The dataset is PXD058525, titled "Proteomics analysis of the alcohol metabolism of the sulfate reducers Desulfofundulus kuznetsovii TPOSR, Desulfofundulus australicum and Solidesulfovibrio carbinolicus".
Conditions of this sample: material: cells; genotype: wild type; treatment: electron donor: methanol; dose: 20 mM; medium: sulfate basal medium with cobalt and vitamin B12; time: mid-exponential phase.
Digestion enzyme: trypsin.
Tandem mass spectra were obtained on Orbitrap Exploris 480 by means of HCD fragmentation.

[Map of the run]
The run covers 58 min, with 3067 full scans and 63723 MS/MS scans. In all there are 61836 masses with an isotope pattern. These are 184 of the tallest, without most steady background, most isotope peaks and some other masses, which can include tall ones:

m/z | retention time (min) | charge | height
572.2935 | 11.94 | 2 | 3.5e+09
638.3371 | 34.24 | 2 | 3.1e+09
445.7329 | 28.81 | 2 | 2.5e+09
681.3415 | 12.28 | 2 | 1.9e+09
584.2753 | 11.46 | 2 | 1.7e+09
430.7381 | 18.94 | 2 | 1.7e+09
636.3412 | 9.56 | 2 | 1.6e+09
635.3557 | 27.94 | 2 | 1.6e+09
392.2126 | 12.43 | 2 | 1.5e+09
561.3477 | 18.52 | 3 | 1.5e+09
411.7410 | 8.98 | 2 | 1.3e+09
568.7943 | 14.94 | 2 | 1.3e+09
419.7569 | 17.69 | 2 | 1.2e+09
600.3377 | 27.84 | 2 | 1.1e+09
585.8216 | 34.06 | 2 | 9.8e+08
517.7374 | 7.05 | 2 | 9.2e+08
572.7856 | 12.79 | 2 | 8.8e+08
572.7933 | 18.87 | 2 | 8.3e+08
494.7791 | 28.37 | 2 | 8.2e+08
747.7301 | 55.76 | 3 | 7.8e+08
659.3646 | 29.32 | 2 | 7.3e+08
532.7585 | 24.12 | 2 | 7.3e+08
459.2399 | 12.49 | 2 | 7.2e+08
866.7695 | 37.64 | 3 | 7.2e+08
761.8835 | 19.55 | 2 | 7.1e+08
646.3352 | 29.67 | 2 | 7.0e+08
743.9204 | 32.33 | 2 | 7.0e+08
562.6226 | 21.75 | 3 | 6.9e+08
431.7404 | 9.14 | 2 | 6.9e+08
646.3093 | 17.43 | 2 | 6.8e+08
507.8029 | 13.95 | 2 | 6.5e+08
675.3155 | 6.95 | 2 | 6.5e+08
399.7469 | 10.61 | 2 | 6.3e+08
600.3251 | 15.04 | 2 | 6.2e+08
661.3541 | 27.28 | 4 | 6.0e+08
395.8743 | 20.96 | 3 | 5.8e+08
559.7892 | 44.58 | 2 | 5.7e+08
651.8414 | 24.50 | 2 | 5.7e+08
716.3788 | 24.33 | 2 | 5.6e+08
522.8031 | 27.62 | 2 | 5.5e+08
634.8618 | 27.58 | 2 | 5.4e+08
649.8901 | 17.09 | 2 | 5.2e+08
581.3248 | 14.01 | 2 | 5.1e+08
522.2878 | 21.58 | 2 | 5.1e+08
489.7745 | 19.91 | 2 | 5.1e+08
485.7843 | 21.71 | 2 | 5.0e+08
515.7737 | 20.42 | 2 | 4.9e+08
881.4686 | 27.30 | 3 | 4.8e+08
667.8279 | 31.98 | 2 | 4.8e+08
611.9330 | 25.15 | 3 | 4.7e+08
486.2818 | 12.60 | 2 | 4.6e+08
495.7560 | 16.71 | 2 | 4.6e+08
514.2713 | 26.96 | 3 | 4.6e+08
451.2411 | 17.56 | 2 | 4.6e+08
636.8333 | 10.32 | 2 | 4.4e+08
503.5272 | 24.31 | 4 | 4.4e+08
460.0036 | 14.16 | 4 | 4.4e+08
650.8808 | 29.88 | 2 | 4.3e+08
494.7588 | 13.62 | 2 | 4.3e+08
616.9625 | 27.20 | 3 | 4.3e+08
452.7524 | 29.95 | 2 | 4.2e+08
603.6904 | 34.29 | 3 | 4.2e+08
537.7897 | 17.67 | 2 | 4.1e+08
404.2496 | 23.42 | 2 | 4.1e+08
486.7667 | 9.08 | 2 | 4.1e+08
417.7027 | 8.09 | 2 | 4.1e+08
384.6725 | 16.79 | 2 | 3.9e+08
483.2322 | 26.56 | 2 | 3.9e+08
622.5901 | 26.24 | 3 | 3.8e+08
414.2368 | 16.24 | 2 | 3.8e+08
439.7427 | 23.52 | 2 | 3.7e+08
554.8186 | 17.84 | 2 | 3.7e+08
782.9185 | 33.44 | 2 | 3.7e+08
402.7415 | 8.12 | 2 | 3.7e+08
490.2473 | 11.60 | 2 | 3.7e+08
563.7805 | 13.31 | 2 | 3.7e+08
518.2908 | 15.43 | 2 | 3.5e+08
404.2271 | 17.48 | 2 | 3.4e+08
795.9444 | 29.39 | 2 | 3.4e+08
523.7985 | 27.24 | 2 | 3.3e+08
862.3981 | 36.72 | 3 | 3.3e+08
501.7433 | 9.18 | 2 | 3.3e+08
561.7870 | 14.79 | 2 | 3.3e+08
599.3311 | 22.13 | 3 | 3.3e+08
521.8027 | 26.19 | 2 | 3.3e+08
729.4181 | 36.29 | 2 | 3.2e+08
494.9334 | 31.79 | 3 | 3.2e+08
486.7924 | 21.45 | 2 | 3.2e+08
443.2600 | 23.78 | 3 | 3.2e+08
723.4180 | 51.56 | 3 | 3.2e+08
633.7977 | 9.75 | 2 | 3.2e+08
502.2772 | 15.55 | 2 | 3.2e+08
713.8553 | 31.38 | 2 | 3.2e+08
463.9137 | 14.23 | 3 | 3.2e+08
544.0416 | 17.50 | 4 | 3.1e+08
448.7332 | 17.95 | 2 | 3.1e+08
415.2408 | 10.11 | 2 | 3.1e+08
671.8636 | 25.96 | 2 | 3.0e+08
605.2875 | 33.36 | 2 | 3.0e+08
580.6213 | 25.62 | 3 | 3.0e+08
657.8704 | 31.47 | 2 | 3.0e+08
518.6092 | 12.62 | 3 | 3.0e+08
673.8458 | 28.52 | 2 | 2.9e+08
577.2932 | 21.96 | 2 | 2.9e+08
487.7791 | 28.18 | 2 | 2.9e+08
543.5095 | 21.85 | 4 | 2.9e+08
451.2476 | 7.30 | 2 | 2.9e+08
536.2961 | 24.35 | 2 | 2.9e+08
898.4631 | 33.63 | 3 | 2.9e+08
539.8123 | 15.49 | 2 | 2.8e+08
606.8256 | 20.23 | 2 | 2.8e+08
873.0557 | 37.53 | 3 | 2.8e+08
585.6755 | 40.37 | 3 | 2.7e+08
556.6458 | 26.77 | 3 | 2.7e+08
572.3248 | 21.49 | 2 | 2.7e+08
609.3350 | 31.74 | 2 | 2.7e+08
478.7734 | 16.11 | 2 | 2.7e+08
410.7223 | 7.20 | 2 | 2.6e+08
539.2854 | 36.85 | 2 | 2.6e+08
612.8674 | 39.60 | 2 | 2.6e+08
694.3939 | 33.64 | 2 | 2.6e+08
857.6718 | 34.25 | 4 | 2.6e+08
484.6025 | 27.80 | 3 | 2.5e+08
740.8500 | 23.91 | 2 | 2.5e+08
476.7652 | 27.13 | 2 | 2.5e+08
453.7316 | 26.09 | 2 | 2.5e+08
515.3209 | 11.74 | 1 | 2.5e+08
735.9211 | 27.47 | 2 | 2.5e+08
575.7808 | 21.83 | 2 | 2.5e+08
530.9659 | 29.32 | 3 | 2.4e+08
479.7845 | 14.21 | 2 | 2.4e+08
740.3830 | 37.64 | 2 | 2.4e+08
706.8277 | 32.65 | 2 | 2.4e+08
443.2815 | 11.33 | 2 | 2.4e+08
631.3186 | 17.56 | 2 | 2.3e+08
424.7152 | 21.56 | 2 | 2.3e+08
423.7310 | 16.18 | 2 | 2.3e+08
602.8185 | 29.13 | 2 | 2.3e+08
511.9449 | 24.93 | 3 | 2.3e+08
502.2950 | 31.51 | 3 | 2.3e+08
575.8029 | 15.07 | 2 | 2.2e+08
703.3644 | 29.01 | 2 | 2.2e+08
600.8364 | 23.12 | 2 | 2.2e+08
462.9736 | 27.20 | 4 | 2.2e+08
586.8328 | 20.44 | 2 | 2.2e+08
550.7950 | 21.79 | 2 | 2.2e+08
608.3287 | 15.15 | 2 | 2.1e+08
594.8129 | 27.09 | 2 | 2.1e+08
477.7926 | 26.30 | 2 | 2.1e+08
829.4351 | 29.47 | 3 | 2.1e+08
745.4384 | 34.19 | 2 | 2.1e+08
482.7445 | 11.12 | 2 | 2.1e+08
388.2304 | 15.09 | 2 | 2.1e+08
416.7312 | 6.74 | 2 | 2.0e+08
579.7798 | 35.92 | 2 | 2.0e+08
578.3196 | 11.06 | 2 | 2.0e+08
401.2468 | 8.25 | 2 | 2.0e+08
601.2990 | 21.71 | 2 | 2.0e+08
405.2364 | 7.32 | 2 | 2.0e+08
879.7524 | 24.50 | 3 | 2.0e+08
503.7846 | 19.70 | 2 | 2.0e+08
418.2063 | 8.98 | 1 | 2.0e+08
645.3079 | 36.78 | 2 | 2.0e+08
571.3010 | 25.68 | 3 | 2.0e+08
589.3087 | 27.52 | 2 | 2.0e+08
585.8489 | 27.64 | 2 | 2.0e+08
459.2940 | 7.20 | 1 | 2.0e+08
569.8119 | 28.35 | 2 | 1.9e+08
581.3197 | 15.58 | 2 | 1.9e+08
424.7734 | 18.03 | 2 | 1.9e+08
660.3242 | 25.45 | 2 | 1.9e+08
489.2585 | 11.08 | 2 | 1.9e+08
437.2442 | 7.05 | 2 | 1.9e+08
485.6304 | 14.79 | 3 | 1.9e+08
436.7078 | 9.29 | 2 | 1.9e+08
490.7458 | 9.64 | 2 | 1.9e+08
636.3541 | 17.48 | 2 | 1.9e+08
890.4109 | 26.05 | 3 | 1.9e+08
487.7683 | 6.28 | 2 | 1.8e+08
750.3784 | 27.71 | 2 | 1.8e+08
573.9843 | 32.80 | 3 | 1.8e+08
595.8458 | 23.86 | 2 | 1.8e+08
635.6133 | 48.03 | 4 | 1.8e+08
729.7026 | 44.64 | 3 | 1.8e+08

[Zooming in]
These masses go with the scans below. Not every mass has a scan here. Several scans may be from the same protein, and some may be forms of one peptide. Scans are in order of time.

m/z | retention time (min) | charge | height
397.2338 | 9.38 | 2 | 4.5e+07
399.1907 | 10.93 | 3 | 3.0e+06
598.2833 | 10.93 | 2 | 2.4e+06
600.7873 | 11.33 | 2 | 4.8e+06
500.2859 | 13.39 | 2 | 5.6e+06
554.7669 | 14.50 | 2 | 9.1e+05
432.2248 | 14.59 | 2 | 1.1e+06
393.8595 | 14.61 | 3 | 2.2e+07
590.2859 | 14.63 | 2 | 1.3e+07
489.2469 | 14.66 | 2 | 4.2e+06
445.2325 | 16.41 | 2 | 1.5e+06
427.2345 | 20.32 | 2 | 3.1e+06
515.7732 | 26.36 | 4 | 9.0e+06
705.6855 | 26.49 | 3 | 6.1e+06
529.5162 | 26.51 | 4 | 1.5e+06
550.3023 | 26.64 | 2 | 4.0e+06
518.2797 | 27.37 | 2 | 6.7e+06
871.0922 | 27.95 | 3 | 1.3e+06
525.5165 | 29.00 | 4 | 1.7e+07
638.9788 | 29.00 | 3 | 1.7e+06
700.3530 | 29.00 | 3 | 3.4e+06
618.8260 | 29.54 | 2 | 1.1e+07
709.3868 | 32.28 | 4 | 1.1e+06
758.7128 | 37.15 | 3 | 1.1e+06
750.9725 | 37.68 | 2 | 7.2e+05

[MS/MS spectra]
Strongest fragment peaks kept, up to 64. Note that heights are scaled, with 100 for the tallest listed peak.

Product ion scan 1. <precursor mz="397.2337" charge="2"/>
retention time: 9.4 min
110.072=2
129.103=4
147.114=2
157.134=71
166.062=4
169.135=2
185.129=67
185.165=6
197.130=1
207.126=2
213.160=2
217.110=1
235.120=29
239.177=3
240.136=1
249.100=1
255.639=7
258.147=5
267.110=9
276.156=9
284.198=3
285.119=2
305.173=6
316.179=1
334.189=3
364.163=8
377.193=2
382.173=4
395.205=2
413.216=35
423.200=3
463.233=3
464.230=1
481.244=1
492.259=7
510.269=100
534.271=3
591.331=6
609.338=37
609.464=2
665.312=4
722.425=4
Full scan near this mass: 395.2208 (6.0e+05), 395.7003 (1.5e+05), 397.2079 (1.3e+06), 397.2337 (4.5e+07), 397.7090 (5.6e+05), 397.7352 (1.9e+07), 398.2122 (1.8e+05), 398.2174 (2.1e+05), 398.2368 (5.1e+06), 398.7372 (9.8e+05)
Peak annotations: {"110.072": "Imm-H", "129.103": "y1-H2O", "147.114": "y1", "157.134": "a2", "169.135": "internal VP-CO", "185.129": "b2", "185.165": "internal LV-CO", "197.130": "internal VP", "207.126": "internal PH-CO", "213.160": "internal LV", "235.120": "internal PH", "249.100": "internal HE-H2O", "255.639": "y4^2", "258.147": "y2-H2O", "267.110": "internal HE", "276.156": "y2", "284.198": "b3", "305.173": "y5^2", "334.189": "internal VPH", "364.163": "internal PHE", "395.205": "y3-H2O", "413.216": "y3", "463.233": "internal VPHE", "492.259": "y4-H2O", "510.269": "y4", "591.331": "y5-H2O", "609.338": "y5", "722.425": "y6"}
Best candidate: ALVPHEK, 99%
Source protein: Pyruvate:ferredoxin oxidoreductase (nifJ, A0A4P6HK05, Solidesulfovibrio carbinolicus)

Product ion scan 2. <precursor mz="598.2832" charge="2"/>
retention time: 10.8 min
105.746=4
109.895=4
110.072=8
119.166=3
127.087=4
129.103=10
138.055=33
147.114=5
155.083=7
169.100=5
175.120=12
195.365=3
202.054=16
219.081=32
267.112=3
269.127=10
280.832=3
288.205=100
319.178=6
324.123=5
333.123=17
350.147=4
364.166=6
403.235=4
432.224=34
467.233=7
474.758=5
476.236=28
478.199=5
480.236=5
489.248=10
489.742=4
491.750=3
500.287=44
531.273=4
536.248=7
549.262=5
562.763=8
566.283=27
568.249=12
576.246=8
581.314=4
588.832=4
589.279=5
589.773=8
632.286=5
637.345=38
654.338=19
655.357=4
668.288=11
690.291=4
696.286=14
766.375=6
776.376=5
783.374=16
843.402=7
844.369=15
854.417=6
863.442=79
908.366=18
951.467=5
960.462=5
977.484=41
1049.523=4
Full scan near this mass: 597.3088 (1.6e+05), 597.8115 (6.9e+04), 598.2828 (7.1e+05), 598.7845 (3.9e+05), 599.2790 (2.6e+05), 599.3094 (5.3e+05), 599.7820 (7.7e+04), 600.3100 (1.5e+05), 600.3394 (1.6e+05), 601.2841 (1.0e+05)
Peak annotations: {"110.072": "Imm-H", "155.083": "b2-CH4SO", "175.120": "y1", "219.081": "b2", "267.112": "internal EH", "269.127": "b3-CH4SO", "288.205": "y2", "319.178": "y5^2", "333.123": "b3", "350.147": "internal HPD", "364.166": "internal PEH", "403.235": "y3", "432.224": "y7^2", "480.236": "y8-H2O^2", "489.248": "y8^2", "500.287": "y4", "562.763": "y9^2", "566.283": "p-CH4SO^2", "576.246": "internal PEHPD", "589.279": "p-H2O^2", "589.773": "p-NH3^2", "632.286": "b6-CH4SO", "637.345": "y5", "668.288": "a6", "696.286": "b6", "844.369": "b8-CH4SO", "863.442": "y7", "908.366": "b8", "960.462": "y8-NH3", "977.484": "y8"}
Best candidate: AM[+15.9949]NPEHPDLR, 99%
Source protein: Pyruvate:ferredoxin oxidoreductase (nifJ, A0A4P6HK05, Solidesulfovibrio carbinolicus)

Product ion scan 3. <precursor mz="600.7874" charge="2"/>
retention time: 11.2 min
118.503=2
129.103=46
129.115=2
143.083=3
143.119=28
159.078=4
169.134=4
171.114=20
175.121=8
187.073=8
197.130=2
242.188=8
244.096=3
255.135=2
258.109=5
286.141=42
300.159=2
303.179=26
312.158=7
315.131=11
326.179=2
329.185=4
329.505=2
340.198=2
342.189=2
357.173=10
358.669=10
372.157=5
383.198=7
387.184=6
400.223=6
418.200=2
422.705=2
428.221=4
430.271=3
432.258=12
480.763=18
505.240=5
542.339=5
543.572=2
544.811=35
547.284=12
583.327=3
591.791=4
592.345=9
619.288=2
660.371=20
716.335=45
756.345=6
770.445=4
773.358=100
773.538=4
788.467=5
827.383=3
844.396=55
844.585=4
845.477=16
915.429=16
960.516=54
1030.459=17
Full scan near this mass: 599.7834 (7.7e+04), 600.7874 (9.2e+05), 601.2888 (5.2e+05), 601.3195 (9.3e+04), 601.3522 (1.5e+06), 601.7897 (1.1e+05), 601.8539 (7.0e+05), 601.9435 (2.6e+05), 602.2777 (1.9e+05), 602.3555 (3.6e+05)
Peak annotations: {"129.115": "Imm-R", "143.083": "internal AA", "143.119": "a2", "159.078": "internal DA-CO", "171.114": "b2", "175.121": "y1", "187.073": "internal DA", "244.096": "internal DQ", "258.109": "internal DAA", "286.141": "b3", "300.159": "internal LDA", "303.179": "y2", "315.131": "internal DAAG", "329.185": "a4", "357.173": "b4", "358.669": "y6^2", "387.184": "y7^2", "400.223": "a5", "418.200": "y3", "422.705": "y8^2", "428.221": "b5", "505.240": "y4", "591.791": "p-H2O^2", "619.288": "y5", "716.335": "y6", "756.345": "y7-NH3", "773.358": "y7", "827.383": "y8-NH3", "844.396": "y8", "915.429": "y9", "1030.459": "y10"}
Best candidate: GLDAAGPNSDQR, 99%
Source protein: Glutamyl-tRNA(Gln) amidotransferase subunit A (gatA, A0A4P6HTF2, Solidesulfovibrio carbinolicus)
Likely also present: LKDGKLDVSAR, 2+, precursor 601.35. Ions: b2 242.188, y4 432.258, y5 547.284, y6 660.371, b7 770.445, y7 788.467, y9 960.516

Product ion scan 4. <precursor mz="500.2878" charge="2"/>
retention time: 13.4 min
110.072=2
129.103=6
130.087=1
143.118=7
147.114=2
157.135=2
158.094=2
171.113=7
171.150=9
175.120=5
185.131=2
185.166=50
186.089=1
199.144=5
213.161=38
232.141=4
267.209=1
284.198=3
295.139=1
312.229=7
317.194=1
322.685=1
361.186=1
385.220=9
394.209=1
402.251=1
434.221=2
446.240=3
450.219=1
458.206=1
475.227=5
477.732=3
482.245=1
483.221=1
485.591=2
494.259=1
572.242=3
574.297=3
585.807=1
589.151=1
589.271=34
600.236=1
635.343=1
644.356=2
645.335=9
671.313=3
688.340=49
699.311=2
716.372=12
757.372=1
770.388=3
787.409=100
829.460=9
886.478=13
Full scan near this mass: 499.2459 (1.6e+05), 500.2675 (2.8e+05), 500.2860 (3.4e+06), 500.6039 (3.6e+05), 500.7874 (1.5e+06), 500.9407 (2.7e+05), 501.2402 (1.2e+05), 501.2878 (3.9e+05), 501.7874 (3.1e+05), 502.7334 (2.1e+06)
Peak annotations: {"158.094": "y1-NH3", "171.150": "internal VV-CO", "175.120": "y1", "185.166": "a2", "199.144": "internal VV", "213.161": "b2", "232.141": "y2", "295.139": "y5^2", "312.229": "b3", "361.186": "y3", "394.209": "y7^2", "458.206": "y4-NH3", "475.227": "y4", "572.242": "y5-NH3", "589.271": "y5", "671.313": "y6-NH3", "688.340": "y6", "770.388": "y7-NH3", "787.409": "y7", "886.478": "y8"}
Best candidate: IVVVNNEGR, 99%
Source protein: Hydrolase (C3Y92_01010, A0A4V0YRD3, Solidesulfovibrio carbinolicus)

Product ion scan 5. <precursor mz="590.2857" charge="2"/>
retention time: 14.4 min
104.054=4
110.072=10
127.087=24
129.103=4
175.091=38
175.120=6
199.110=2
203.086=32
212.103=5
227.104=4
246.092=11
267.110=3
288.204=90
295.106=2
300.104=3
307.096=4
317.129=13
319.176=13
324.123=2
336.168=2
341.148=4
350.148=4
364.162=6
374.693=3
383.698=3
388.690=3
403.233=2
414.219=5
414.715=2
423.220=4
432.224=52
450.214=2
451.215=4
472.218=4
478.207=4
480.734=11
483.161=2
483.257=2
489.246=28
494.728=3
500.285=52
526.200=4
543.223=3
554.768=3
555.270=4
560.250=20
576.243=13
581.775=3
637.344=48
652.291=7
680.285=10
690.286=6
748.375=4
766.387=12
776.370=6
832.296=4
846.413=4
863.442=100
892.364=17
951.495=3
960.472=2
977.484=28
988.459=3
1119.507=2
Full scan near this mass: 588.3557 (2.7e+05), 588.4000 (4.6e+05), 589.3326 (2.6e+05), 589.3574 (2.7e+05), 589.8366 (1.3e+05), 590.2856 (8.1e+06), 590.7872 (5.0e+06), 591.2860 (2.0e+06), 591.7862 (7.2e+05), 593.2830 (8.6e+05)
Relative to scan 2, the neutral mass is about 15.99 Da lighter. Shared peaks include scan 2's y3, y4, y5, y5^2, y7, y7^2, y8 and y8^2. Shifted by that mass, divided by the ion's charge: scan 2's b2 to 203.086, b3 to 317.129, b6 to 680.285, b8 to 892.364, y9^2 to 554.768.
Peak annotations: {"104.054": "Imm-M", "110.072": "Imm-H", "175.091": "a2", "175.120": "y1", "199.110": "internal PE-CO", "203.086": "b2", "212.103": "internal NP", "227.104": "internal PE", "246.092": "internal MN", "267.110": "internal EH", "288.204": "y2", "300.104": "b3-NH3", "317.129": "b3", "319.176": "y5^2", "341.148": "internal NPE", "350.148": "internal HPD", "364.162": "internal PEH", "374.693": "y6-H2O^2", "383.698": "y6^2", "403.233": "y3", "423.220": "y7-H2O^2", "432.224": "y7^2", "478.207": "internal NPEH", "480.734": "y8-NH3^2", "483.257": "y4-NH3", "489.246": "y8^2", "500.285": "y4", "526.200": "b5-NH3", "543.223": "b5", "554.768": "y9^2", "576.243": "internal PEHPD", "581.775": "p-NH3^2", "637.344": "y5", "652.291": "a6", "680.285": "b6", "748.375": "y6-H2O", "766.387": "y6", "846.413": "y7-NH3", "863.442": "y7", "892.364": "b8", "977.484": "y8"}
Best candidate: AMNPEHPDLR, 99%
Source protein: Pyruvate:ferredoxin oxidoreductase (nifJ, A0A4P6HK05, Solidesulfovibrio carbinolicus)

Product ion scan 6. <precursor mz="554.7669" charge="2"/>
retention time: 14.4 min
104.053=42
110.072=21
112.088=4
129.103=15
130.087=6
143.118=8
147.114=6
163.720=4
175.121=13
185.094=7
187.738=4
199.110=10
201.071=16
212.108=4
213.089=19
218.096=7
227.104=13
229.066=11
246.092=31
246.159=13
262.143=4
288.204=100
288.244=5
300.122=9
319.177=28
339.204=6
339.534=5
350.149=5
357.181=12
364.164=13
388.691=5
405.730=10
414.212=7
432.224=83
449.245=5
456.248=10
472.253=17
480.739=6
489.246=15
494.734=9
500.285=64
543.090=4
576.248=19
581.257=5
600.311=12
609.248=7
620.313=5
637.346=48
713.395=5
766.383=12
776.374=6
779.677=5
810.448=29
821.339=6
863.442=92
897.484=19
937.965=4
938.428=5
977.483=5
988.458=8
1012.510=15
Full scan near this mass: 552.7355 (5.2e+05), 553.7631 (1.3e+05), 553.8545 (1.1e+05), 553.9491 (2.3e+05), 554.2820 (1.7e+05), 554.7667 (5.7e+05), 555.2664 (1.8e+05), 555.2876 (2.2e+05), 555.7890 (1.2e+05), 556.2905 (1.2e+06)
Against scan 5, the neutral mass is about 71.04 Da lighter. Recurring here: scan 5's y4, y5, y5^2, y6, y7, y7^2, y8 and y8^2. Moved by the same mass: scan 5's b3 to 246.092 (b2 here), b6 to 609.248 (b5 here).
Peak annotations: {"104.053": "Imm-M", "110.072": "Imm-H", "112.088": "Imm-R-NH3", "175.121": "y1", "185.094": "internal PD-CO", "199.110": "internal PE-CO", "213.089": "internal PD", "218.096": "a2", "227.104": "internal PE", "229.066": "b2-NH3", "246.092": "b2", "288.204": "y2", "319.177": "y5^2", "350.149": "internal HPD", "364.164": "internal PEH", "432.224": "y7^2", "489.246": "y8^2", "500.285": "y4", "576.248": "internal PEHPD", "581.257": "a5", "609.248": "b5", "620.313": "y5-NH3", "637.346": "y5", "766.383": "y6", "863.442": "y7", "977.483": "y8"}
Best candidate: MNPEHPDLR, 99%
Source protein: Pyruvate:ferredoxin oxidoreductase (nifJ, A0A4P6HK05, Solidesulfovibrio carbinolicus)

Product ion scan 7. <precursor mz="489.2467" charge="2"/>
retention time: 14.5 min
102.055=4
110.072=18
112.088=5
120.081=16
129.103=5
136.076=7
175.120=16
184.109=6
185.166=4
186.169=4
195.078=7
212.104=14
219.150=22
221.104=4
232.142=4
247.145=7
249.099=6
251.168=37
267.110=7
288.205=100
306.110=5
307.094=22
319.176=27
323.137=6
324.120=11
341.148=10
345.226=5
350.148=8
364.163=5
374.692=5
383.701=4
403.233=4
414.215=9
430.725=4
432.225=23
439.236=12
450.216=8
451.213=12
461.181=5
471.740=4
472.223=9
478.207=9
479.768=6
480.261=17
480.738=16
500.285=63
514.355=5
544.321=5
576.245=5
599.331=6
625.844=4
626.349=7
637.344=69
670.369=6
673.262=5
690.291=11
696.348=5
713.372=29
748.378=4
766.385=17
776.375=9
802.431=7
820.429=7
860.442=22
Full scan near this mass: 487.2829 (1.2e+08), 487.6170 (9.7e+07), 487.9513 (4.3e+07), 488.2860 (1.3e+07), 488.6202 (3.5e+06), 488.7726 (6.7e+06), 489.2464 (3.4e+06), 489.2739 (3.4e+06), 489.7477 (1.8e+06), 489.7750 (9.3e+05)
Relative to scan 6, this peptide measures about 131.04 Da lighter. The peaks in common include scan 6's y1, y2, y4, y5, y5^2, y6 and y7^2. Shifted by that mass: that scan's b5 to 478.207 (b4 here).
Peak annotations: {"102.055": "Imm-E", "110.072": "Imm-H", "112.088": "Imm-R-NH3", "175.120": "y1", "184.109": "a2", "195.078": "b2-NH3", "212.104": "b2", "249.099": "internal EH-H2O", "267.110": "internal EH", "288.205": "y2", "319.176": "y5^2", "323.137": "b3-H2O", "324.120": "b3-NH3", "341.148": "b3", "350.148": "internal HPD", "364.163": "internal PEH", "374.692": "y6-H2O^2", "383.701": "y6^2", "403.233": "y3", "432.225": "y7^2", "461.181": "b4-NH3", "478.207": "b4", "480.738": "p-NH3^2", "500.285": "y4", "576.245": "internal PEHPD", "637.344": "y5", "673.262": "b6-NH3", "690.291": "b6", "748.378": "y6-H2O", "766.385": "y6"}
Best candidate: NPEHPDLR, 99%
Source protein: Pyruvate:ferredoxin oxidoreductase (nifJ, A0A4P6HK05, Solidesulfovibrio carbinolicus)

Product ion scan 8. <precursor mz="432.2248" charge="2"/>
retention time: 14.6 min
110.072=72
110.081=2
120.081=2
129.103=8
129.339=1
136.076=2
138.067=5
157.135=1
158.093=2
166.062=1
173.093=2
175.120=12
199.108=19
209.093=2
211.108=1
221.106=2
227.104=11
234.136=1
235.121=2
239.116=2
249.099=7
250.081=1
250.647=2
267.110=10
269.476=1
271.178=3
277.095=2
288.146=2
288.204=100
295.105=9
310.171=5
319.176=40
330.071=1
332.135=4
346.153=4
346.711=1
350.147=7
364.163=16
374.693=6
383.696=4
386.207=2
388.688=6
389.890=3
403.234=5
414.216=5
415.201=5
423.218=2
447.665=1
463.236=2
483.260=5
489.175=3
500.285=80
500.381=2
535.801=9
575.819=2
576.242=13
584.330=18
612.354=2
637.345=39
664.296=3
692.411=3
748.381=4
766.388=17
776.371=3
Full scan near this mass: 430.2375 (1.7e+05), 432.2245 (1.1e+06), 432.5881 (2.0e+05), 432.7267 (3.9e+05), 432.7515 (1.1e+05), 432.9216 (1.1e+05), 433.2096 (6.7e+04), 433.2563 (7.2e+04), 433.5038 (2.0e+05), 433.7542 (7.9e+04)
Compared with scan 7, the neutral mass is about 114.04 Da lighter. The peaks in common include scan 7's y1, y2, y3, y4, y5, y5^2, y6 and y6^2. Moved by the same mass: scan 7's b3 to 227.104 (b2 here), b4 to 364.163 (b3 here), b6 to 576.242 (b5 here).
Peak annotations: {"110.072": "Imm-H", "158.093": "y1-NH3", "175.120": "y1", "199.108": "a2", "209.093": "b2-H2O", "227.104": "b2", "235.121": "internal HP", "239.116": "internal EH-CO", "249.099": "internal EH-H2O", "250.647": "y4^2", "267.110": "internal EH", "271.178": "y2-NH3", "288.204": "y2", "310.171": "y5-H2O^2", "319.176": "y5^2", "346.153": "b3-H2O", "350.147": "internal HPD", "364.163": "b3", "374.693": "y6-H2O^2", "383.696": "y6^2", "386.207": "y3-NH3", "403.234": "y3", "423.218": "p-H2O^2", "463.236": "internal HPDL", "483.260": "y4-NH3", "500.285": "y4", "576.242": "b5", "637.345": "y5", "748.381": "y6-H2O", "766.388": "y6"}
Best candidate: PEHPDLR, 99%
Source protein: Pyruvate:ferredoxin oxidoreductase (nifJ, A0A4P6HK05, Solidesulfovibrio carbinolicus)

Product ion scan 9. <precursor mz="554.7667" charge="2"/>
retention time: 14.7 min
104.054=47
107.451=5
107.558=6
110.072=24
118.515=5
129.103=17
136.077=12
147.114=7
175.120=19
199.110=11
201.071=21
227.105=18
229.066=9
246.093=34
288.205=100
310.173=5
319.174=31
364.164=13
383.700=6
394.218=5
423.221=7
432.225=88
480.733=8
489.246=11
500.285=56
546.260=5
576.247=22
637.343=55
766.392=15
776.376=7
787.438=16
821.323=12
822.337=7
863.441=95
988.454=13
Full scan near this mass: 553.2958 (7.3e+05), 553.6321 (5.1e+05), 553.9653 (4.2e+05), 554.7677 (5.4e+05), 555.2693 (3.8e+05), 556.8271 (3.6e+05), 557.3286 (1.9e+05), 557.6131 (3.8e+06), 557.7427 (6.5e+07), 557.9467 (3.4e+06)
Same precursor as scan 6 and at about the same time. The peaks in common include that scan's y2, y4, y5, y5^2, y6, y7, y7^2 and y8^2.
Peak annotations: {"104.054": "Imm-M", "110.072": "Imm-H", "175.120": "y1", "199.110": "internal PE-CO", "227.105": "internal PE", "229.066": "b2-NH3", "246.093": "b2", "288.205": "y2", "310.173": "y5-H2O^2", "319.174": "y5^2", "364.164": "internal PEH", "383.700": "y6^2", "423.221": "y7-H2O^2", "432.225": "y7^2", "480.733": "y8-NH3^2", "489.246": "y8^2", "500.285": "y4", "546.260": "p-NH3^2", "576.247": "internal PEHPD", "637.343": "y5", "766.392": "y6", "821.323": "b7", "863.441": "y7"}
Best candidate: MNPEHPDLR, 99%
Source protein: Pyruvate:ferredoxin oxidoreductase (nifJ, A0A4P6HK05, Solidesulfovibrio carbinolicus)

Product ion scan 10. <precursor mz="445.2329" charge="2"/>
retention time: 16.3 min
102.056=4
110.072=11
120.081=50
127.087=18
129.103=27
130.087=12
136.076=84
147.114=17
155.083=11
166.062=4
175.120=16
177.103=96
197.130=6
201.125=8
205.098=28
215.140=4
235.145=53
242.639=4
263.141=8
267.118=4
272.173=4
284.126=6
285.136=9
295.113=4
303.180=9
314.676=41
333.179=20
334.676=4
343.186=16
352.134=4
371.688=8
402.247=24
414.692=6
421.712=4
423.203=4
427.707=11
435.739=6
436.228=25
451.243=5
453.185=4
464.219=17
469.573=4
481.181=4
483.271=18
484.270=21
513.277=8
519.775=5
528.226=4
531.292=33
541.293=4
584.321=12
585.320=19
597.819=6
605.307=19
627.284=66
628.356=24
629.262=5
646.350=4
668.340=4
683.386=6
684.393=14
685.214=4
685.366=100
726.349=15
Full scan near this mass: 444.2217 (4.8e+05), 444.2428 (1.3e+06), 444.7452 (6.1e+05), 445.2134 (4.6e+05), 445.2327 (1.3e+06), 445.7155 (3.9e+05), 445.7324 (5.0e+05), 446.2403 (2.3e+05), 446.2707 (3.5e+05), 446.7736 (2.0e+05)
Peak annotations: {"102.056": "Imm-E", "120.081": "Imm-F", "127.087": "internal GP-CO", "155.083": "internal GP", "175.120": "y1", "177.103": "a2", "205.098": "b2", "284.126": "internal GPE", "303.180": "y2", "314.676": "y5^2", "334.676": "y6-NH3^2", "343.186": "y6^2", "402.247": "y3", "436.228": "p-H2O^2", "513.277": "y4-H2O", "531.292": "y4", "668.340": "y6-NH3", "685.366": "y6"}
Best candidate: GFGPEVQR, 99%
Source protein: Glutamyl-tRNA(Gln) amidotransferase subunit A (gatA, A0A4P6HTF2, Solidesulfovibrio carbinolicus)
Likely also present: YVYMGEK, 2+, precursor 445.21. Ions: y1 147.114, b2 263.141, y3 333.179, y4 464.219, y5 627.284, y6 726.349

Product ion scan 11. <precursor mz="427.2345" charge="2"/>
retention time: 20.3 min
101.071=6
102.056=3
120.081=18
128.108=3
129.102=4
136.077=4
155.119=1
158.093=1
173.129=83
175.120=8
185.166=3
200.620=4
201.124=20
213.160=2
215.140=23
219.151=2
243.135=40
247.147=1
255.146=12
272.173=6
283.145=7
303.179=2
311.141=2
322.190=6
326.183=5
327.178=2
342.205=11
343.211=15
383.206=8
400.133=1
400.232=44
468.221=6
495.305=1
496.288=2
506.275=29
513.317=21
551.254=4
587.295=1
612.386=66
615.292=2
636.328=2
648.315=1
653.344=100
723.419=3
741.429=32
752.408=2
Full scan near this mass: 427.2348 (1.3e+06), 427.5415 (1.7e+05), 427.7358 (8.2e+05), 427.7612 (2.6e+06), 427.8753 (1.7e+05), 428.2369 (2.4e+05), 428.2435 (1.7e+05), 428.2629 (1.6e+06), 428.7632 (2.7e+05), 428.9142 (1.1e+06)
Peak annotations: {"120.081": "Imm-F", "136.077": "Imm-Y", "158.093": "y1-NH3", "173.129": "a2", "175.120": "y1", "201.124": "b2", "219.151": "internal VF-CO", "247.147": "internal VF", "255.146": "y2-NH3", "272.173": "y2", "283.145": "internal FY-CO", "311.141": "internal FY", "326.183": "y3-NH3", "327.178": "y5^2", "343.211": "y3", "506.275": "y4", "653.344": "y5", "752.408": "y6"}
Best candidate: TVFYAPR, 99%
Source protein: Hydrolase (C3Y92_01010, A0A4V0YRD3, Solidesulfovibrio carbinolicus)
Likely also present: IEVLPGAR, 2+, precursor 427.76. Ions: b2 243.135, y3 303.179, b3 342.205, y4 400.232, y5 513.317, y6 612.386, y7 741.429

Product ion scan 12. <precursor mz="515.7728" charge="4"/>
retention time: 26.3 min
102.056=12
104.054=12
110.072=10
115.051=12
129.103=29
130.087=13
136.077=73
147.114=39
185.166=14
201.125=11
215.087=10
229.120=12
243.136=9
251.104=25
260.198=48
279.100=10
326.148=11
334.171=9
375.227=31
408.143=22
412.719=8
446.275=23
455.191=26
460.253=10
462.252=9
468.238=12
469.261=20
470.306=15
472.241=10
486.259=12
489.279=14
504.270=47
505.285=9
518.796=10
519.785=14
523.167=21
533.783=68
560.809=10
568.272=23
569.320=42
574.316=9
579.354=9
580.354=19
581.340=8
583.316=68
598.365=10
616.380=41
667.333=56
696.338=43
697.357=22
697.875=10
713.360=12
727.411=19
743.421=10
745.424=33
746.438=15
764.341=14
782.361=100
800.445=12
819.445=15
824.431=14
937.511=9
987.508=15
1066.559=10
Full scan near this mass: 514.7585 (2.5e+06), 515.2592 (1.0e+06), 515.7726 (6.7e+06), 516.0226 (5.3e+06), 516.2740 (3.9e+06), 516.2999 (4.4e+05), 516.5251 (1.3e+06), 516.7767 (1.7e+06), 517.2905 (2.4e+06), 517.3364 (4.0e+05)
Peak annotations: {"102.056": "Imm-E", "110.072": "Imm-H", "129.103": "y1-H2O", "130.087": "y1-NH3", "136.077": "Imm-Y", "147.114": "y1", "201.125": "internal EV-CO", "229.120": "internal EV", "243.136": "internal EI", "251.104": "internal DY-CO", "260.198": "y2", "279.100": "internal DY", "326.148": "b3", "334.171": "y5^2", "375.227": "y3", "408.143": "internal DYE", "412.719": "b7^2", "455.191": "b4", "460.253": "b8-H2O^2", "469.261": "b8^2", "486.259": "y4-H2O", "504.270": "y4", "523.167": "internal DYED", "533.783": "b9^2", "568.272": "b5", "574.316": "b10-H2O^2", "583.316": "b10^2", "667.333": "y5", "696.338": "b6", "782.361": "y6", "824.431": "b7", "937.511": "b8", "1066.559": "b9"}
Best candidate: TSHEIQKIEVIDYEDIK, 99%
Source protein: Pyruvate:ferredoxin oxidoreductase (nifJ, A0A4P6HK05, Solidesulfovibrio carbinolicus)

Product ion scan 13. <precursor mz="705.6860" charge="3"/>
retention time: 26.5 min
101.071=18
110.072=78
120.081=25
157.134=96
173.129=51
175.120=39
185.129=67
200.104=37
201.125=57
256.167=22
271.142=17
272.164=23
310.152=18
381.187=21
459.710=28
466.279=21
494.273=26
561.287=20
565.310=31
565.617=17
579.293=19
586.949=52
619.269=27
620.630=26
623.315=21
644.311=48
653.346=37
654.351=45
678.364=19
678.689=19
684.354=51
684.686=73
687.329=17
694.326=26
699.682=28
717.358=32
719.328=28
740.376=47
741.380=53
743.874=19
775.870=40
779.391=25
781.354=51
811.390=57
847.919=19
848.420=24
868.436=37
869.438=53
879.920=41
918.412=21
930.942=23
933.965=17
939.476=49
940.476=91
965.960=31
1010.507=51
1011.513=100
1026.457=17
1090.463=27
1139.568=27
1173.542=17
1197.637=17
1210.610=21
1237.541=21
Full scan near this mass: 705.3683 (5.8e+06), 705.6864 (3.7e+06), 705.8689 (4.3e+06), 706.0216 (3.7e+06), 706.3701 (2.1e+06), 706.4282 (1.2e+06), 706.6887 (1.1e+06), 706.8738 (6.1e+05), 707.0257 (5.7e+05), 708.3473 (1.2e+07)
Peak annotations: {"110.072": "Imm-H", "120.081": "Imm-F", "157.134": "a2", "175.120": "y1", "185.129": "b2", "256.167": "b3", "310.152": "internal ATH", "381.187": "internal ATHA", "459.710": "y8^2", "466.279": "a5", "494.273": "b5", "561.287": "y5-H2O", "565.310": "b6", "579.293": "y5", "619.269": "y11^2", "620.630": "y17^3", "644.311": "y18^3", "684.354": "p-CH4SO^3", "684.686": "p-CH4SO^3+i", "687.329": "y13-CH4SO^2", "694.326": "y6", "699.682": "p-H2O^3", "717.358": "y7-CH4SO", "719.328": "y13^2", "743.874": "y14-CH4SO^2", "775.870": "y14^2", "779.391": "y15-CH4SO^2", "781.354": "y7", "811.390": "y15^2", "847.919": "y16-CH4SO^2", "848.420": "y16-CH4SO^2+i", "879.920": "y16^2", "918.412": "y8", "933.965": "y18-CH4SO^2", "965.960": "y18^2", "1026.457": "y10-CH4SO", "1090.463": "y10", "1197.637": "b12", "1237.541": "y11"}
Best candidate: AIATHALSIFGDHSDVM[+15.9949]SAR, 99%
Source protein: Pyruvate:ferredoxin oxidoreductase (nifJ, A0A4P6HK05, Solidesulfovibrio carbinolicus)
Likely also present: SLAQAAQSPFYAR, 2+, precursor 705.37. Ions: b2 201.125, b3 272.164, y5 653.346, y6 740.376, y7 868.436, y8 939.476, y9 1010.507

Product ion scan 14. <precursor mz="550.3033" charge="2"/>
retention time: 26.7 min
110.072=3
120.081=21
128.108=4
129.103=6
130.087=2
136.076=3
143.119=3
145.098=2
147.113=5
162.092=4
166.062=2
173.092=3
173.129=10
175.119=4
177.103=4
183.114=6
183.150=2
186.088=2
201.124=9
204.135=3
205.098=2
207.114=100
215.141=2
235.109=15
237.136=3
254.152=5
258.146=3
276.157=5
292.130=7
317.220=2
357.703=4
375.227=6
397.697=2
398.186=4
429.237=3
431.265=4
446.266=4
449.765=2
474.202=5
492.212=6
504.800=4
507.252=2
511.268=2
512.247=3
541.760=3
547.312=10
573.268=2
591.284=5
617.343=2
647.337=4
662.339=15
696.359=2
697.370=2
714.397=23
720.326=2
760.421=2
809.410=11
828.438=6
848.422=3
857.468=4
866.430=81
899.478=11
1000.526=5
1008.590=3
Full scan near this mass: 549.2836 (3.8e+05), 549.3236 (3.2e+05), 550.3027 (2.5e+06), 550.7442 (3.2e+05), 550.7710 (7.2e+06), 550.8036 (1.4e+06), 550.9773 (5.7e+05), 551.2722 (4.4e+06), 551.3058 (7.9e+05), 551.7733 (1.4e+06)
Peak annotations: {"129.103": "y1-H2O", "130.087": "y1-NH3", "147.113": "y1", "173.129": "a2", "183.114": "b2-H2O", "201.124": "b2", "204.135": "y2", "254.152": "b3-H2O", "317.220": "y3", "357.703": "y6^2", "398.186": "internal NPW", "431.265": "y4", "511.268": "internal PWNL", "617.343": "y5", "697.370": "y6-NH3", "714.397": "y6", "828.438": "y7", "899.478": "y8", "1000.526": "y9"}
Best candidate: VTANPWNLGK, 99%
Source protein: Glutamyl-tRNA(Gln) amidotransferase subunit A (gatA, A0A4P6HTF2, Solidesulfovibrio carbinolicus)

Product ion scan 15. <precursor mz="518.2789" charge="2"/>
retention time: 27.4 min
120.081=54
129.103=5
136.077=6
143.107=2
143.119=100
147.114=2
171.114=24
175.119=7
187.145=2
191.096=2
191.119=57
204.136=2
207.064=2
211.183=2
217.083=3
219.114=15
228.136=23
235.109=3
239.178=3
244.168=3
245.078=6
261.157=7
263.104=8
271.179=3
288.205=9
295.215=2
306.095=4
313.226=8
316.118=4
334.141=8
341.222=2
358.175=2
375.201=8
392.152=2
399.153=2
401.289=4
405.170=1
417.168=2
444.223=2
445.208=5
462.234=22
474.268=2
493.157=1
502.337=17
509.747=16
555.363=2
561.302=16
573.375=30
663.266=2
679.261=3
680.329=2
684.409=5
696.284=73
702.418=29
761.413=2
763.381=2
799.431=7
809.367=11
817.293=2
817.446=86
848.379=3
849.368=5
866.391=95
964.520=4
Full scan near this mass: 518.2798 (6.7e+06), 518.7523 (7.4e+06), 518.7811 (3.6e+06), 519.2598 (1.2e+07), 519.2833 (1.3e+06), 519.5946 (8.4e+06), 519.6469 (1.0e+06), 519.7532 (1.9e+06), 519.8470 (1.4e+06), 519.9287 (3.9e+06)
Peak annotations: {"120.081": "Imm-F", "175.119": "y1", "191.119": "a2", "217.083": "internal DE-CO", "219.114": "b2", "235.109": "internal FD-CO", "245.078": "internal DE", "263.104": "internal FD", "271.179": "y2-NH3", "288.205": "y2", "316.118": "internal DEA", "334.141": "b3", "401.289": "y3", "502.337": "y4", "555.363": "y5-H2O", "573.375": "y5", "684.409": "y6-H2O", "702.418": "y6", "799.431": "y7-H2O", "817.446": "y7", "964.520": "y8"}
Best candidate: AFDEATILR, 99%
Source protein: Glutamyl-tRNA(Gln) amidotransferase subunit A (gatA, A0A4P6HTF2, Solidesulfovibrio carbinolicus)

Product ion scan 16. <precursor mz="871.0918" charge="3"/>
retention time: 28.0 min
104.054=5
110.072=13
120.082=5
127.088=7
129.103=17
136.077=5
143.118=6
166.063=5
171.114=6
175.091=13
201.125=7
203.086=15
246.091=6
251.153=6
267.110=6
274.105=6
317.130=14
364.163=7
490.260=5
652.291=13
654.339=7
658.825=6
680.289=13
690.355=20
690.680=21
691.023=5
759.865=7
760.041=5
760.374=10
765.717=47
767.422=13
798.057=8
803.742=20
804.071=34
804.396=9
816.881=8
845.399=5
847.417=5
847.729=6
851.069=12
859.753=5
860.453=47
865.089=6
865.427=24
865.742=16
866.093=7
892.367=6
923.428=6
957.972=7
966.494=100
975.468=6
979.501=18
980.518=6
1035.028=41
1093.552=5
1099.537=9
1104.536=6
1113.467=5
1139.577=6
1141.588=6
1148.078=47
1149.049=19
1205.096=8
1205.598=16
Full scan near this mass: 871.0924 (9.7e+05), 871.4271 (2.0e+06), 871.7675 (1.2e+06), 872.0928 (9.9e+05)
Against scan 5, the neutral mass is about 1431.70 Da heavier. Shared peaks include that scan's b2, b3, b6 and b8. Shifted by that mass, divided by the ion's charge: that scan's y5^2 to 1035.028 (y18^2 here), y6^2 to 1099.537 (y19^2 here), y7^2 to 1148.078 (y20^2 here), y8^2 to 1205.096 (y21^2 here).
Peak annotations: {"104.054": "Imm-M", "110.072": "Imm-H", "120.082": "Imm-F", "175.091": "a2", "203.086": "b2", "246.091": "internal MN", "267.110": "internal EH", "317.130": "b3", "364.163": "internal PEH", "490.260": "y8^2", "652.291": "a6", "654.339": "y5", "680.289": "b6", "759.865": "b14^2", "760.374": "b14^2+i", "765.717": "y20^3", "767.422": "y6", "816.881": "b15^2", "847.417": "y22^3", "860.453": "y15^2", "865.089": "p-H2O^3", "865.427": "p-NH3^3", "892.367": "b8", "957.972": "y17-NH3^2", "966.494": "y17^2", "979.501": "y8", "1035.028": "y18^2", "1093.552": "y9", "1099.537": "y19^2", "1139.577": "y20-NH3^2", "1148.078": "y20^2", "1205.096": "y21^2", "1205.598": "y21^2+i"}
Best candidate: AMNPEHPDLRGTAQNPDIFFQGR, 90%
Source protein: Pyruvate:ferredoxin oxidoreductase (nifJ, A0A4P6HK05, Solidesulfovibrio carbinolicus)

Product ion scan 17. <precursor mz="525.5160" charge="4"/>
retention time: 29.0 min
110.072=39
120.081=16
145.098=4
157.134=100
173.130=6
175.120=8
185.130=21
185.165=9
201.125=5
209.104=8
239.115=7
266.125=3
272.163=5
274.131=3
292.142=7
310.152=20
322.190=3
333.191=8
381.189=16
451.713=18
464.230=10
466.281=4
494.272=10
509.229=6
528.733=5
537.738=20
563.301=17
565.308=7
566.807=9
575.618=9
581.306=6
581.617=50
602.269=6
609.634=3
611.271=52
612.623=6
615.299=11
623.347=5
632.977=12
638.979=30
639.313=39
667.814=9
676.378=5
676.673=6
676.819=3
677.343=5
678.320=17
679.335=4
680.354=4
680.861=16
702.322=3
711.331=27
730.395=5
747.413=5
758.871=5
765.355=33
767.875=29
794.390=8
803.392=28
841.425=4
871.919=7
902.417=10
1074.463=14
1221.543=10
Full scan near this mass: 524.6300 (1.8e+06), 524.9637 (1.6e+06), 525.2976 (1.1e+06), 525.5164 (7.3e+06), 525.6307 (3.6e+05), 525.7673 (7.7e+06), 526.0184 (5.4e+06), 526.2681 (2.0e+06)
Compared with scan 13, this peptide measures about 16.00 Da lighter. Shared peaks include that scan's b2, b5, b6 and y1. Shifted by that mass, divided by the ion's charge: that scan's y5 to 563.301, y6 to 678.320, y7 to 765.355, y8 to 902.417, y8^2 to 451.713.
Peak annotations: {"110.072": "Imm-H", "120.081": "Imm-F", "157.134": "a2", "173.130": "internal LS-CO", "175.120": "y1", "185.130": "b2", "201.125": "internal LS", "209.104": "internal HA", "239.115": "internal TH", "272.163": "internal ALS", "292.142": "internal ATH-H2O", "310.152": "internal ATH", "322.190": "internal HAL", "333.191": "y3", "381.189": "internal ATHA", "451.713": "y8^2", "464.230": "y4", "466.281": "a5", "494.272": "b5", "509.229": "y9^2", "528.733": "y10-H2O^2", "537.738": "y10^2", "563.301": "y5", "565.308": "b6", "581.617": "y16^3", "602.269": "y11-H2O^2", "611.271": "y11^2", "615.299": "y17^3", "638.979": "y18^3", "639.313": "y18^3+i", "667.814": "y12^2", "676.673": "y19^3", "678.320": "y6", "702.322": "y13-H2O^2", "711.331": "y13^2", "747.413": "b8-H2O", "758.871": "y14-H2O^2", "765.355": "y7", "767.875": "y14^2", "794.390": "y15-H2O^2", "803.392": "y15^2", "871.919": "y16^2", "902.417": "y8", "1074.463": "y10", "1221.543": "y11"}
Best candidate: AIATHALSIFGDHSDVMSAR, 99%
Source protein: Pyruvate:ferredoxin oxidoreductase (nifJ, A0A4P6HK05, Solidesulfovibrio carbinolicus)

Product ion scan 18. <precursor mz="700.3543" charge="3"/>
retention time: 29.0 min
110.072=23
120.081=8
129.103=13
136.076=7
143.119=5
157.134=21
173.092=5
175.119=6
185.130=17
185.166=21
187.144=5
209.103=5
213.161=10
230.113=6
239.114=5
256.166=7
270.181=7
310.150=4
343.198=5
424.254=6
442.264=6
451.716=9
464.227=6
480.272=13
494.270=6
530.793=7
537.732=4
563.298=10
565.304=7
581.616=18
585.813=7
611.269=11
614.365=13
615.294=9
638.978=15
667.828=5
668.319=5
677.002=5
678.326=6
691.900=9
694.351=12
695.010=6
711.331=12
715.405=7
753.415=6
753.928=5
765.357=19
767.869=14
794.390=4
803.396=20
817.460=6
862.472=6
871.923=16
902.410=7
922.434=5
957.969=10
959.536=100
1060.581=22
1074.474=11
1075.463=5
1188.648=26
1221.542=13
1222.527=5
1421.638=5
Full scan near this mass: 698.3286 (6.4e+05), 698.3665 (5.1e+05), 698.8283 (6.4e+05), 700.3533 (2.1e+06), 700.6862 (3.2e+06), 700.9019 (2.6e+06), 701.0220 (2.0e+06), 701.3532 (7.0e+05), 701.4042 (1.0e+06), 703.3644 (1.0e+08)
Same neutral mass as scan 17, at another charge and at about the same time. Shared peaks include that scan's y11, y11^2, y13^2, y14^2, y15^2, y16^2, y17^3 and y18^3.
Peak annotations: {"110.072": "Imm-H", "120.081": "Imm-F", "157.134": "a2", "173.092": "internal AT", "175.119": "y1", "185.130": "b2", "209.103": "internal HA", "239.114": "internal TH", "256.166": "b3", "310.150": "internal ATH", "451.716": "y8^2", "464.227": "y4", "494.270": "b5", "537.732": "y10^2", "563.298": "y5", "565.304": "b6", "611.269": "y11^2", "615.294": "y17^3", "638.978": "y18^3", "678.326": "y6", "694.351": "p-H2O^3", "711.331": "y13^2", "765.357": "y7", "767.869": "y14^2", "794.390": "y15-H2O^2", "803.396": "y15^2", "871.923": "y16^2", "902.410": "y8", "922.434": "y17^2", "957.969": "y18^2", "1074.474": "y10", "1221.542": "y11", "1421.638": "y13"}
Best candidate: AIATHALSIFGDHSDVMSAR, 99%
Source protein: Pyruvate:ferredoxin oxidoreductase (nifJ, A0A4P6HK05, Solidesulfovibrio carbinolicus)
Likely also present: LVGATPFTPATGLR, 2+, precursor 700.90. Ions: b2 213.161, b3 270.181, b5 442.264, y6 614.365, y7 715.405, y9 959.536, y10 1060.581

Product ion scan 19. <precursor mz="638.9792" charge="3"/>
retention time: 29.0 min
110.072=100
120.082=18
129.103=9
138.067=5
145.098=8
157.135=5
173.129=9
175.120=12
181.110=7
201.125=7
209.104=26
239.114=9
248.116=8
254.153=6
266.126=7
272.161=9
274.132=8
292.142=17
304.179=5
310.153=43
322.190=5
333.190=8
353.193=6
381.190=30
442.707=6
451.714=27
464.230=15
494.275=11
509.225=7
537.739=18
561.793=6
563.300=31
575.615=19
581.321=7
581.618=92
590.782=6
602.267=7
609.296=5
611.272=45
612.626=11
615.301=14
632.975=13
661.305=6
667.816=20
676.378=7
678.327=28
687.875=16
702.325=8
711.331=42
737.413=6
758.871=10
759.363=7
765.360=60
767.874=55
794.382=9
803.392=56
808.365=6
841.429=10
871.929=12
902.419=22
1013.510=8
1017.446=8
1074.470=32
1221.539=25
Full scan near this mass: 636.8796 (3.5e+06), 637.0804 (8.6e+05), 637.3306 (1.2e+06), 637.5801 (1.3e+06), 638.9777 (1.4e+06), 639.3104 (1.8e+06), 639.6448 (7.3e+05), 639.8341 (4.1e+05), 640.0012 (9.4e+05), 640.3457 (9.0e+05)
Against scan 17, the neutral mass is about 184.12 Da lighter. The two peak together, so the shorter may have broken off the longer in the ion source. Recurring here: scan 17's y11^2, y12^2, y13^2, y14^2, y15^2, y16^2, y16^3 and y17^3. Moved by the same mass: that scan's b5 to 310.153 (b3 here), b6 to 381.190 (b4 here).
Peak annotations: {"110.072": "Imm-H", "120.082": "Imm-F", "145.098": "a2", "173.129": "internal LS-CO", "175.120": "y1", "181.110": "internal HA-CO", "201.125": "internal LS", "209.104": "internal HA", "239.114": "internal TH", "254.153": "internal ALS-H2O", "272.161": "internal ALS", "292.142": "b3-H2O", "310.153": "b3", "322.190": "internal HAL", "333.190": "y3", "353.193": "a4", "381.190": "b4", "442.707": "y8-H2O^2", "451.714": "y8^2", "464.230": "y4", "494.275": "b5", "509.225": "y9^2", "537.739": "y10^2", "563.300": "y5", "581.618": "y16^3", "602.267": "y11-H2O^2", "611.272": "y11^2", "615.301": "y17^3", "632.975": "p-H2O^3", "661.305": "y6-NH3", "667.816": "y12^2", "676.378": "b7-H2O", "678.327": "y6", "702.325": "y13-H2O^2", "711.331": "y13^2", "758.871": "y14-H2O^2", "759.363": "y14-NH3^2", "765.360": "y7", "767.874": "y14^2", "794.382": "y15-H2O^2", "803.392": "y15^2", "871.929": "y16^2", "902.419": "y8", "1013.510": "b10", "1017.446": "y9", "1074.470": "y10", "1221.539": "y11"}
Best candidate: ATHALSIFGDHSDVMSAR, 99%
Source protein: Pyruvate:ferredoxin oxidoreductase (nifJ, A0A4P6HK05, Solidesulfovibrio carbinolicus)

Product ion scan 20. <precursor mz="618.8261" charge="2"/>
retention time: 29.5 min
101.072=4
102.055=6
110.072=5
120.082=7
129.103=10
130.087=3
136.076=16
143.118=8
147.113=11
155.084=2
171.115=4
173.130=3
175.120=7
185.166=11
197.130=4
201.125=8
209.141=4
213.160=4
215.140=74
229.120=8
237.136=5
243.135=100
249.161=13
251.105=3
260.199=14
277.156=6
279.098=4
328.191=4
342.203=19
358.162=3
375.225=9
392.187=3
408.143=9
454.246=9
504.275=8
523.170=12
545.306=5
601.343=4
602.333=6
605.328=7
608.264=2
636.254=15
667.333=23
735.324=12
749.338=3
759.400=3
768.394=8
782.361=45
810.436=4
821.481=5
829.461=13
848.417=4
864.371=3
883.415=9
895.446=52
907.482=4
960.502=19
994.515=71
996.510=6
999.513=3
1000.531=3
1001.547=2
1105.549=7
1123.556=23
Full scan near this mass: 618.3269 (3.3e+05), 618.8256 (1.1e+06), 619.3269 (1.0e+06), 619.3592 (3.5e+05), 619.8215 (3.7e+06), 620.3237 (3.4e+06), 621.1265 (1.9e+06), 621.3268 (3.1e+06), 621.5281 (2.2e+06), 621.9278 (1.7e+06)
Compared with scan 12, this peptide measures about 823.42 Da lighter. Shared peaks include scan 12's y1, y2, y3, y5 and y6. Shifted by that mass: that scan's b9 to 243.135 (b2 here).
Peak annotations: {"102.055": "Imm-E", "129.103": "y1-H2O", "130.087": "y1-NH3", "136.076": "Imm-Y", "147.113": "y1", "185.166": "internal VI-CO", "201.125": "internal EV-CO", "213.160": "internal VI", "215.140": "a2", "229.120": "internal EV", "243.135": "b2", "251.105": "internal DY-CO", "260.199": "y2", "279.098": "internal DY", "328.191": "internal VID", "342.203": "b3", "358.162": "internal EDI", "375.225": "y3", "392.187": "internal IDY", "408.143": "internal DYE", "523.170": "internal DYED", "667.333": "y5", "782.361": "y6", "895.446": "y7", "994.515": "y8", "1105.549": "y9-H2O", "1123.556": "y9"}
Best candidate: IEVIDYEDIK, 99%
Source protein: Pyruvate:ferredoxin oxidoreductase (nifJ, A0A4P6HK05, Solidesulfovibrio carbinolicus)
Likely also present: EILDYTDITR, 2+, precursor 619.82. Ions: y1 175.120, y5 605.328, y6 768.394, y7 883.415, y8 996.510

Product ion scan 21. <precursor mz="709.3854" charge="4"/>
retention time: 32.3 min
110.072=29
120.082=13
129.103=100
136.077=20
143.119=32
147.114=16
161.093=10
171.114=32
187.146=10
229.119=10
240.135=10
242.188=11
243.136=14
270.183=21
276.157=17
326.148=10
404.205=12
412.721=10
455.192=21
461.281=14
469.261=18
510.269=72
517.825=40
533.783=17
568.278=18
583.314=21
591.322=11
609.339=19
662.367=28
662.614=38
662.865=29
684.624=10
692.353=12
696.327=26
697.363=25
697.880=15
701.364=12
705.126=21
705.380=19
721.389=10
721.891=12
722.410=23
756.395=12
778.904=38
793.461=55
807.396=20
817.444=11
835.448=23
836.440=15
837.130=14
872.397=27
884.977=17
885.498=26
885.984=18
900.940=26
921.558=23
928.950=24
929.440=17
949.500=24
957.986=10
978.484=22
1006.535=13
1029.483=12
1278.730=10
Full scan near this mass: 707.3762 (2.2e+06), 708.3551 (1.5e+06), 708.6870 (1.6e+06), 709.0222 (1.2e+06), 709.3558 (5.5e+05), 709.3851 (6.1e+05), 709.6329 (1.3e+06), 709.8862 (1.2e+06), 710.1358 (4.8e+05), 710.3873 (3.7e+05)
Compared with scan 12, this peptide measures about 774.45 Da heavier. Recurring here: scan 12's b4, b5, b6, b7^2, b8^2, b9^2, b10^2 and y1. Moved by the same mass, divided by the ion's charge: that scan's y5^2 to 721.389 (y12^2 here).
Peak annotations: {"110.072": "Imm-H", "129.103": "y1-H2O", "136.077": "Imm-Y", "147.114": "y1", "161.093": "a2", "229.119": "internal EV", "242.188": "internal KI", "243.136": "internal EI", "276.157": "y2", "326.148": "b3", "404.205": "b7-NH3^2", "412.721": "b7^2", "455.192": "b4", "461.281": "y8^2", "469.261": "b8^2", "510.269": "y4", "517.825": "y9^2", "533.783": "b9^2", "568.278": "b5", "583.314": "b10^2", "591.322": "y5-H2O", "609.339": "y5", "662.367": "y22^4", "662.614": "y22^4+i", "662.865": "y22^4+2i", "696.327": "b6", "697.363": "b12^2", "705.126": "p-NH3^4", "705.380": "p-NH3^4+i", "721.389": "y12^2", "721.891": "y12^2+i", "778.904": "b13^2", "793.461": "y7", "807.396": "b7-NH3", "835.448": "y14^2", "837.130": "y21^3", "884.977": "y15^2", "900.940": "b15^2", "921.558": "y8", "949.500": "y16^2", "1278.730": "b11"}
Best candidate: TSHEIQKIEVIDYEDIKALVPHEK, 99%
Source protein: Pyruvate:ferredoxin oxidoreductase (nifJ, A0A4P6HK05, Solidesulfovibrio carbinolicus)

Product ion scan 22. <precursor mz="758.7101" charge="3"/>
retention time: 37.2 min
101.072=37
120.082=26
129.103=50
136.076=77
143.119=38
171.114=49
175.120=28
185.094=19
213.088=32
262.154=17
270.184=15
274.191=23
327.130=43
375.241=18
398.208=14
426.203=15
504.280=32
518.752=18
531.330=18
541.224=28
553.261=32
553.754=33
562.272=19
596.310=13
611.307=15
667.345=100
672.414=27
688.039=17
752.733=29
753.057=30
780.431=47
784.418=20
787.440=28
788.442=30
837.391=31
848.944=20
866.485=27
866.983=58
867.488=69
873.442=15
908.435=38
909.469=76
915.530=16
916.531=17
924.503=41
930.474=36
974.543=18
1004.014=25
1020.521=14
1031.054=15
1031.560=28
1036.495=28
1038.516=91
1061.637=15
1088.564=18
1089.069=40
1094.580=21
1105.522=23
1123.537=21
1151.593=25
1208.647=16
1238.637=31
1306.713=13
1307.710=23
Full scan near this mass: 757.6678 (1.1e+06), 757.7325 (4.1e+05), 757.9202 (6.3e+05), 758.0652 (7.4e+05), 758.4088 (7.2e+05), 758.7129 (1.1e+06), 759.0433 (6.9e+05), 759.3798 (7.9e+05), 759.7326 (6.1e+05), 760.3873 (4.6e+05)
Peak annotations: {"101.072": "Imm-Q", "136.076": "Imm-Y", "175.120": "y1", "262.154": "y2", "375.241": "y3", "426.203": "internal PEAQ", "504.280": "y4", "518.752": "b9^2", "553.261": "b10-H2O^2", "553.754": "b10-NH3^2", "562.272": "b10^2", "611.307": "y10-NH3^2", "667.345": "y5", "780.431": "y6", "837.391": "b7", "908.435": "b8", "909.469": "y7", "1020.521": "y8-H2O", "1036.495": "b9", "1038.516": "y8", "1105.522": "b10-H2O", "1123.537": "b10", "1151.593": "y9", "1238.637": "y10"}
Best candidate: YGYRAPEAQSLEELYELSR, 99%
Source protein: Glutamyl-tRNA(Gln) amidotransferase subunit A (gatA, A0A4P6HTF2, Solidesulfovibrio carbinolicus)

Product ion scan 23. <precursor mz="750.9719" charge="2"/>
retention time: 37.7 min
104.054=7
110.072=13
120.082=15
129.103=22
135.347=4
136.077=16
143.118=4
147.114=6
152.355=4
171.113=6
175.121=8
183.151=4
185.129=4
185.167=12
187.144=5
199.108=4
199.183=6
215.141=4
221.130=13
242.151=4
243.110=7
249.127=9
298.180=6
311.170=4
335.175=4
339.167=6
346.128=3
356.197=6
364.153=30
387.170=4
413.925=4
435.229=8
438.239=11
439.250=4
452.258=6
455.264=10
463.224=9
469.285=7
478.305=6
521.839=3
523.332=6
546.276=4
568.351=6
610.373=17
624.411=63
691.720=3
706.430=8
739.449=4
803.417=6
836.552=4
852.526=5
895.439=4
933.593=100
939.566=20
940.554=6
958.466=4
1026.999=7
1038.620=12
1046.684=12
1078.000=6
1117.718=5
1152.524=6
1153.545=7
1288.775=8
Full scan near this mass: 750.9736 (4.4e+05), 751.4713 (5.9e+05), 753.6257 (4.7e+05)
Peak annotations: {"171.113": "y2-H2O", "185.167": "a2", "242.151": "y3-H2O", "243.110": "internal GNA", "356.197": "internal LGNA", "438.239": "b5-NH3", "455.264": "b5", "568.351": "b6", "610.373": "y6", "706.430": "y7-NH3", "836.552": "y8", "933.593": "y9", "1046.684": "y10", "1117.718": "y11", "1288.775": "y13"}
Best candidate: VLGNALPLLPRPAAV, 90%
Source protein: Glutamyl-tRNA(Gln) amidotransferase subunit A (gatA, A0A4P6HTF2, Solidesulfovibrio carbinolicus)
Likely also present: TFDVVSLDPPALVK, 2+, precursor 750.93. Ions: y1 147.114, b2 249.127, b3 364.153, b4 463.224, y6 624.411, y8 852.526, y10 1038.620

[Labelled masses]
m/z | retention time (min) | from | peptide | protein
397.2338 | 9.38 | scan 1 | ALVPHEK | nifJ
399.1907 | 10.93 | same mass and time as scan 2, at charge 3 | AM[+15.9949]NPEHPDLR | nifJ
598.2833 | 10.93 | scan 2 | AM[+15.9949]NPEHPDLR | nifJ
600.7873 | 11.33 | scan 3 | GLDAAGPNSDQR | gatA
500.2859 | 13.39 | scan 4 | IVVVNNEGR | Hydrolase (A0A4V0YRD3)
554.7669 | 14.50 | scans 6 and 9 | MNPEHPDLR | nifJ
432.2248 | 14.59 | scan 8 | PEHPDLR | nifJ
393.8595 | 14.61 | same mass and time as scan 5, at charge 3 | AMNPEHPDLR | nifJ
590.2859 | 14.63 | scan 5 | AMNPEHPDLR | nifJ
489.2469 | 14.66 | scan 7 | NPEHPDLR | nifJ
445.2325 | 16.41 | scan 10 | GFGPEVQR | gatA
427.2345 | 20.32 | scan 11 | TVFYAPR | Hydrolase (A0A4V0YRD3)
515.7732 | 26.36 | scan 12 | TSHEIQKIEVIDYEDIK | nifJ
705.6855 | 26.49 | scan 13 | AIATHALSIFGDHSDVM[+15.9949]SAR | nifJ
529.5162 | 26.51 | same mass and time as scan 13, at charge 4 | AIATHALSIFGDHSDVM[+15.9949]SAR | nifJ
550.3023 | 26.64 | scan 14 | VTANPWNLGK | gatA
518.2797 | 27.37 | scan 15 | AFDEATILR | gatA
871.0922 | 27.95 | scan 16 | AMNPEHPDLRGTAQNPDIFFQGR | nifJ
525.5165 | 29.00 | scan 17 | AIATHALSIFGDHSDVMSAR | nifJ
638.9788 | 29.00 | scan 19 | ATHALSIFGDHSDVMSAR | nifJ
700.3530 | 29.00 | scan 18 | AIATHALSIFGDHSDVMSAR | nifJ
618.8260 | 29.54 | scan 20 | IEVIDYEDIK | nifJ
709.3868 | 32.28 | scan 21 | TSHEIQKIEVIDYEDIKALVPHEK | nifJ
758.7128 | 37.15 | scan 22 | YGYRAPEAQSLEELYELSR | gatA
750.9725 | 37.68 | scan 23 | VLGNALPLLPRPAAV | gatA

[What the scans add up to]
- Scans 1, 2, 5, 6, 7, 8, 9, 12, 13, 16, 17, 18, 19, 20 and 21: 11 peptides of Pyruvate:ferredoxin oxidoreductase (nifJ, A0A4P6HK05, Solidesulfovibrio carbinolicus). These scans cover residues 115-134, 176-199 and 207-229 of its 1213 residues.
- Scans 3, 10, 14, 15, 22 and 23: 6 peptides of Glutamyl-tRNA(Gln) amidotransferase subunit A (gatA, A0A4P6HTF2, Solidesulfovibrio carbinolicus). These scans cover residues 58-69, 139-148, 330-348, 351-358, 462-470 and 474-488 of its 488 residues.
- Scans 4 and 11: 2 peptides of Hydrolase (C3Y92_01010, A0A4V0YRD3, Solidesulfovibrio carbinolicus). These scans cover residues 65-71 and 107-115 of its 212 residues.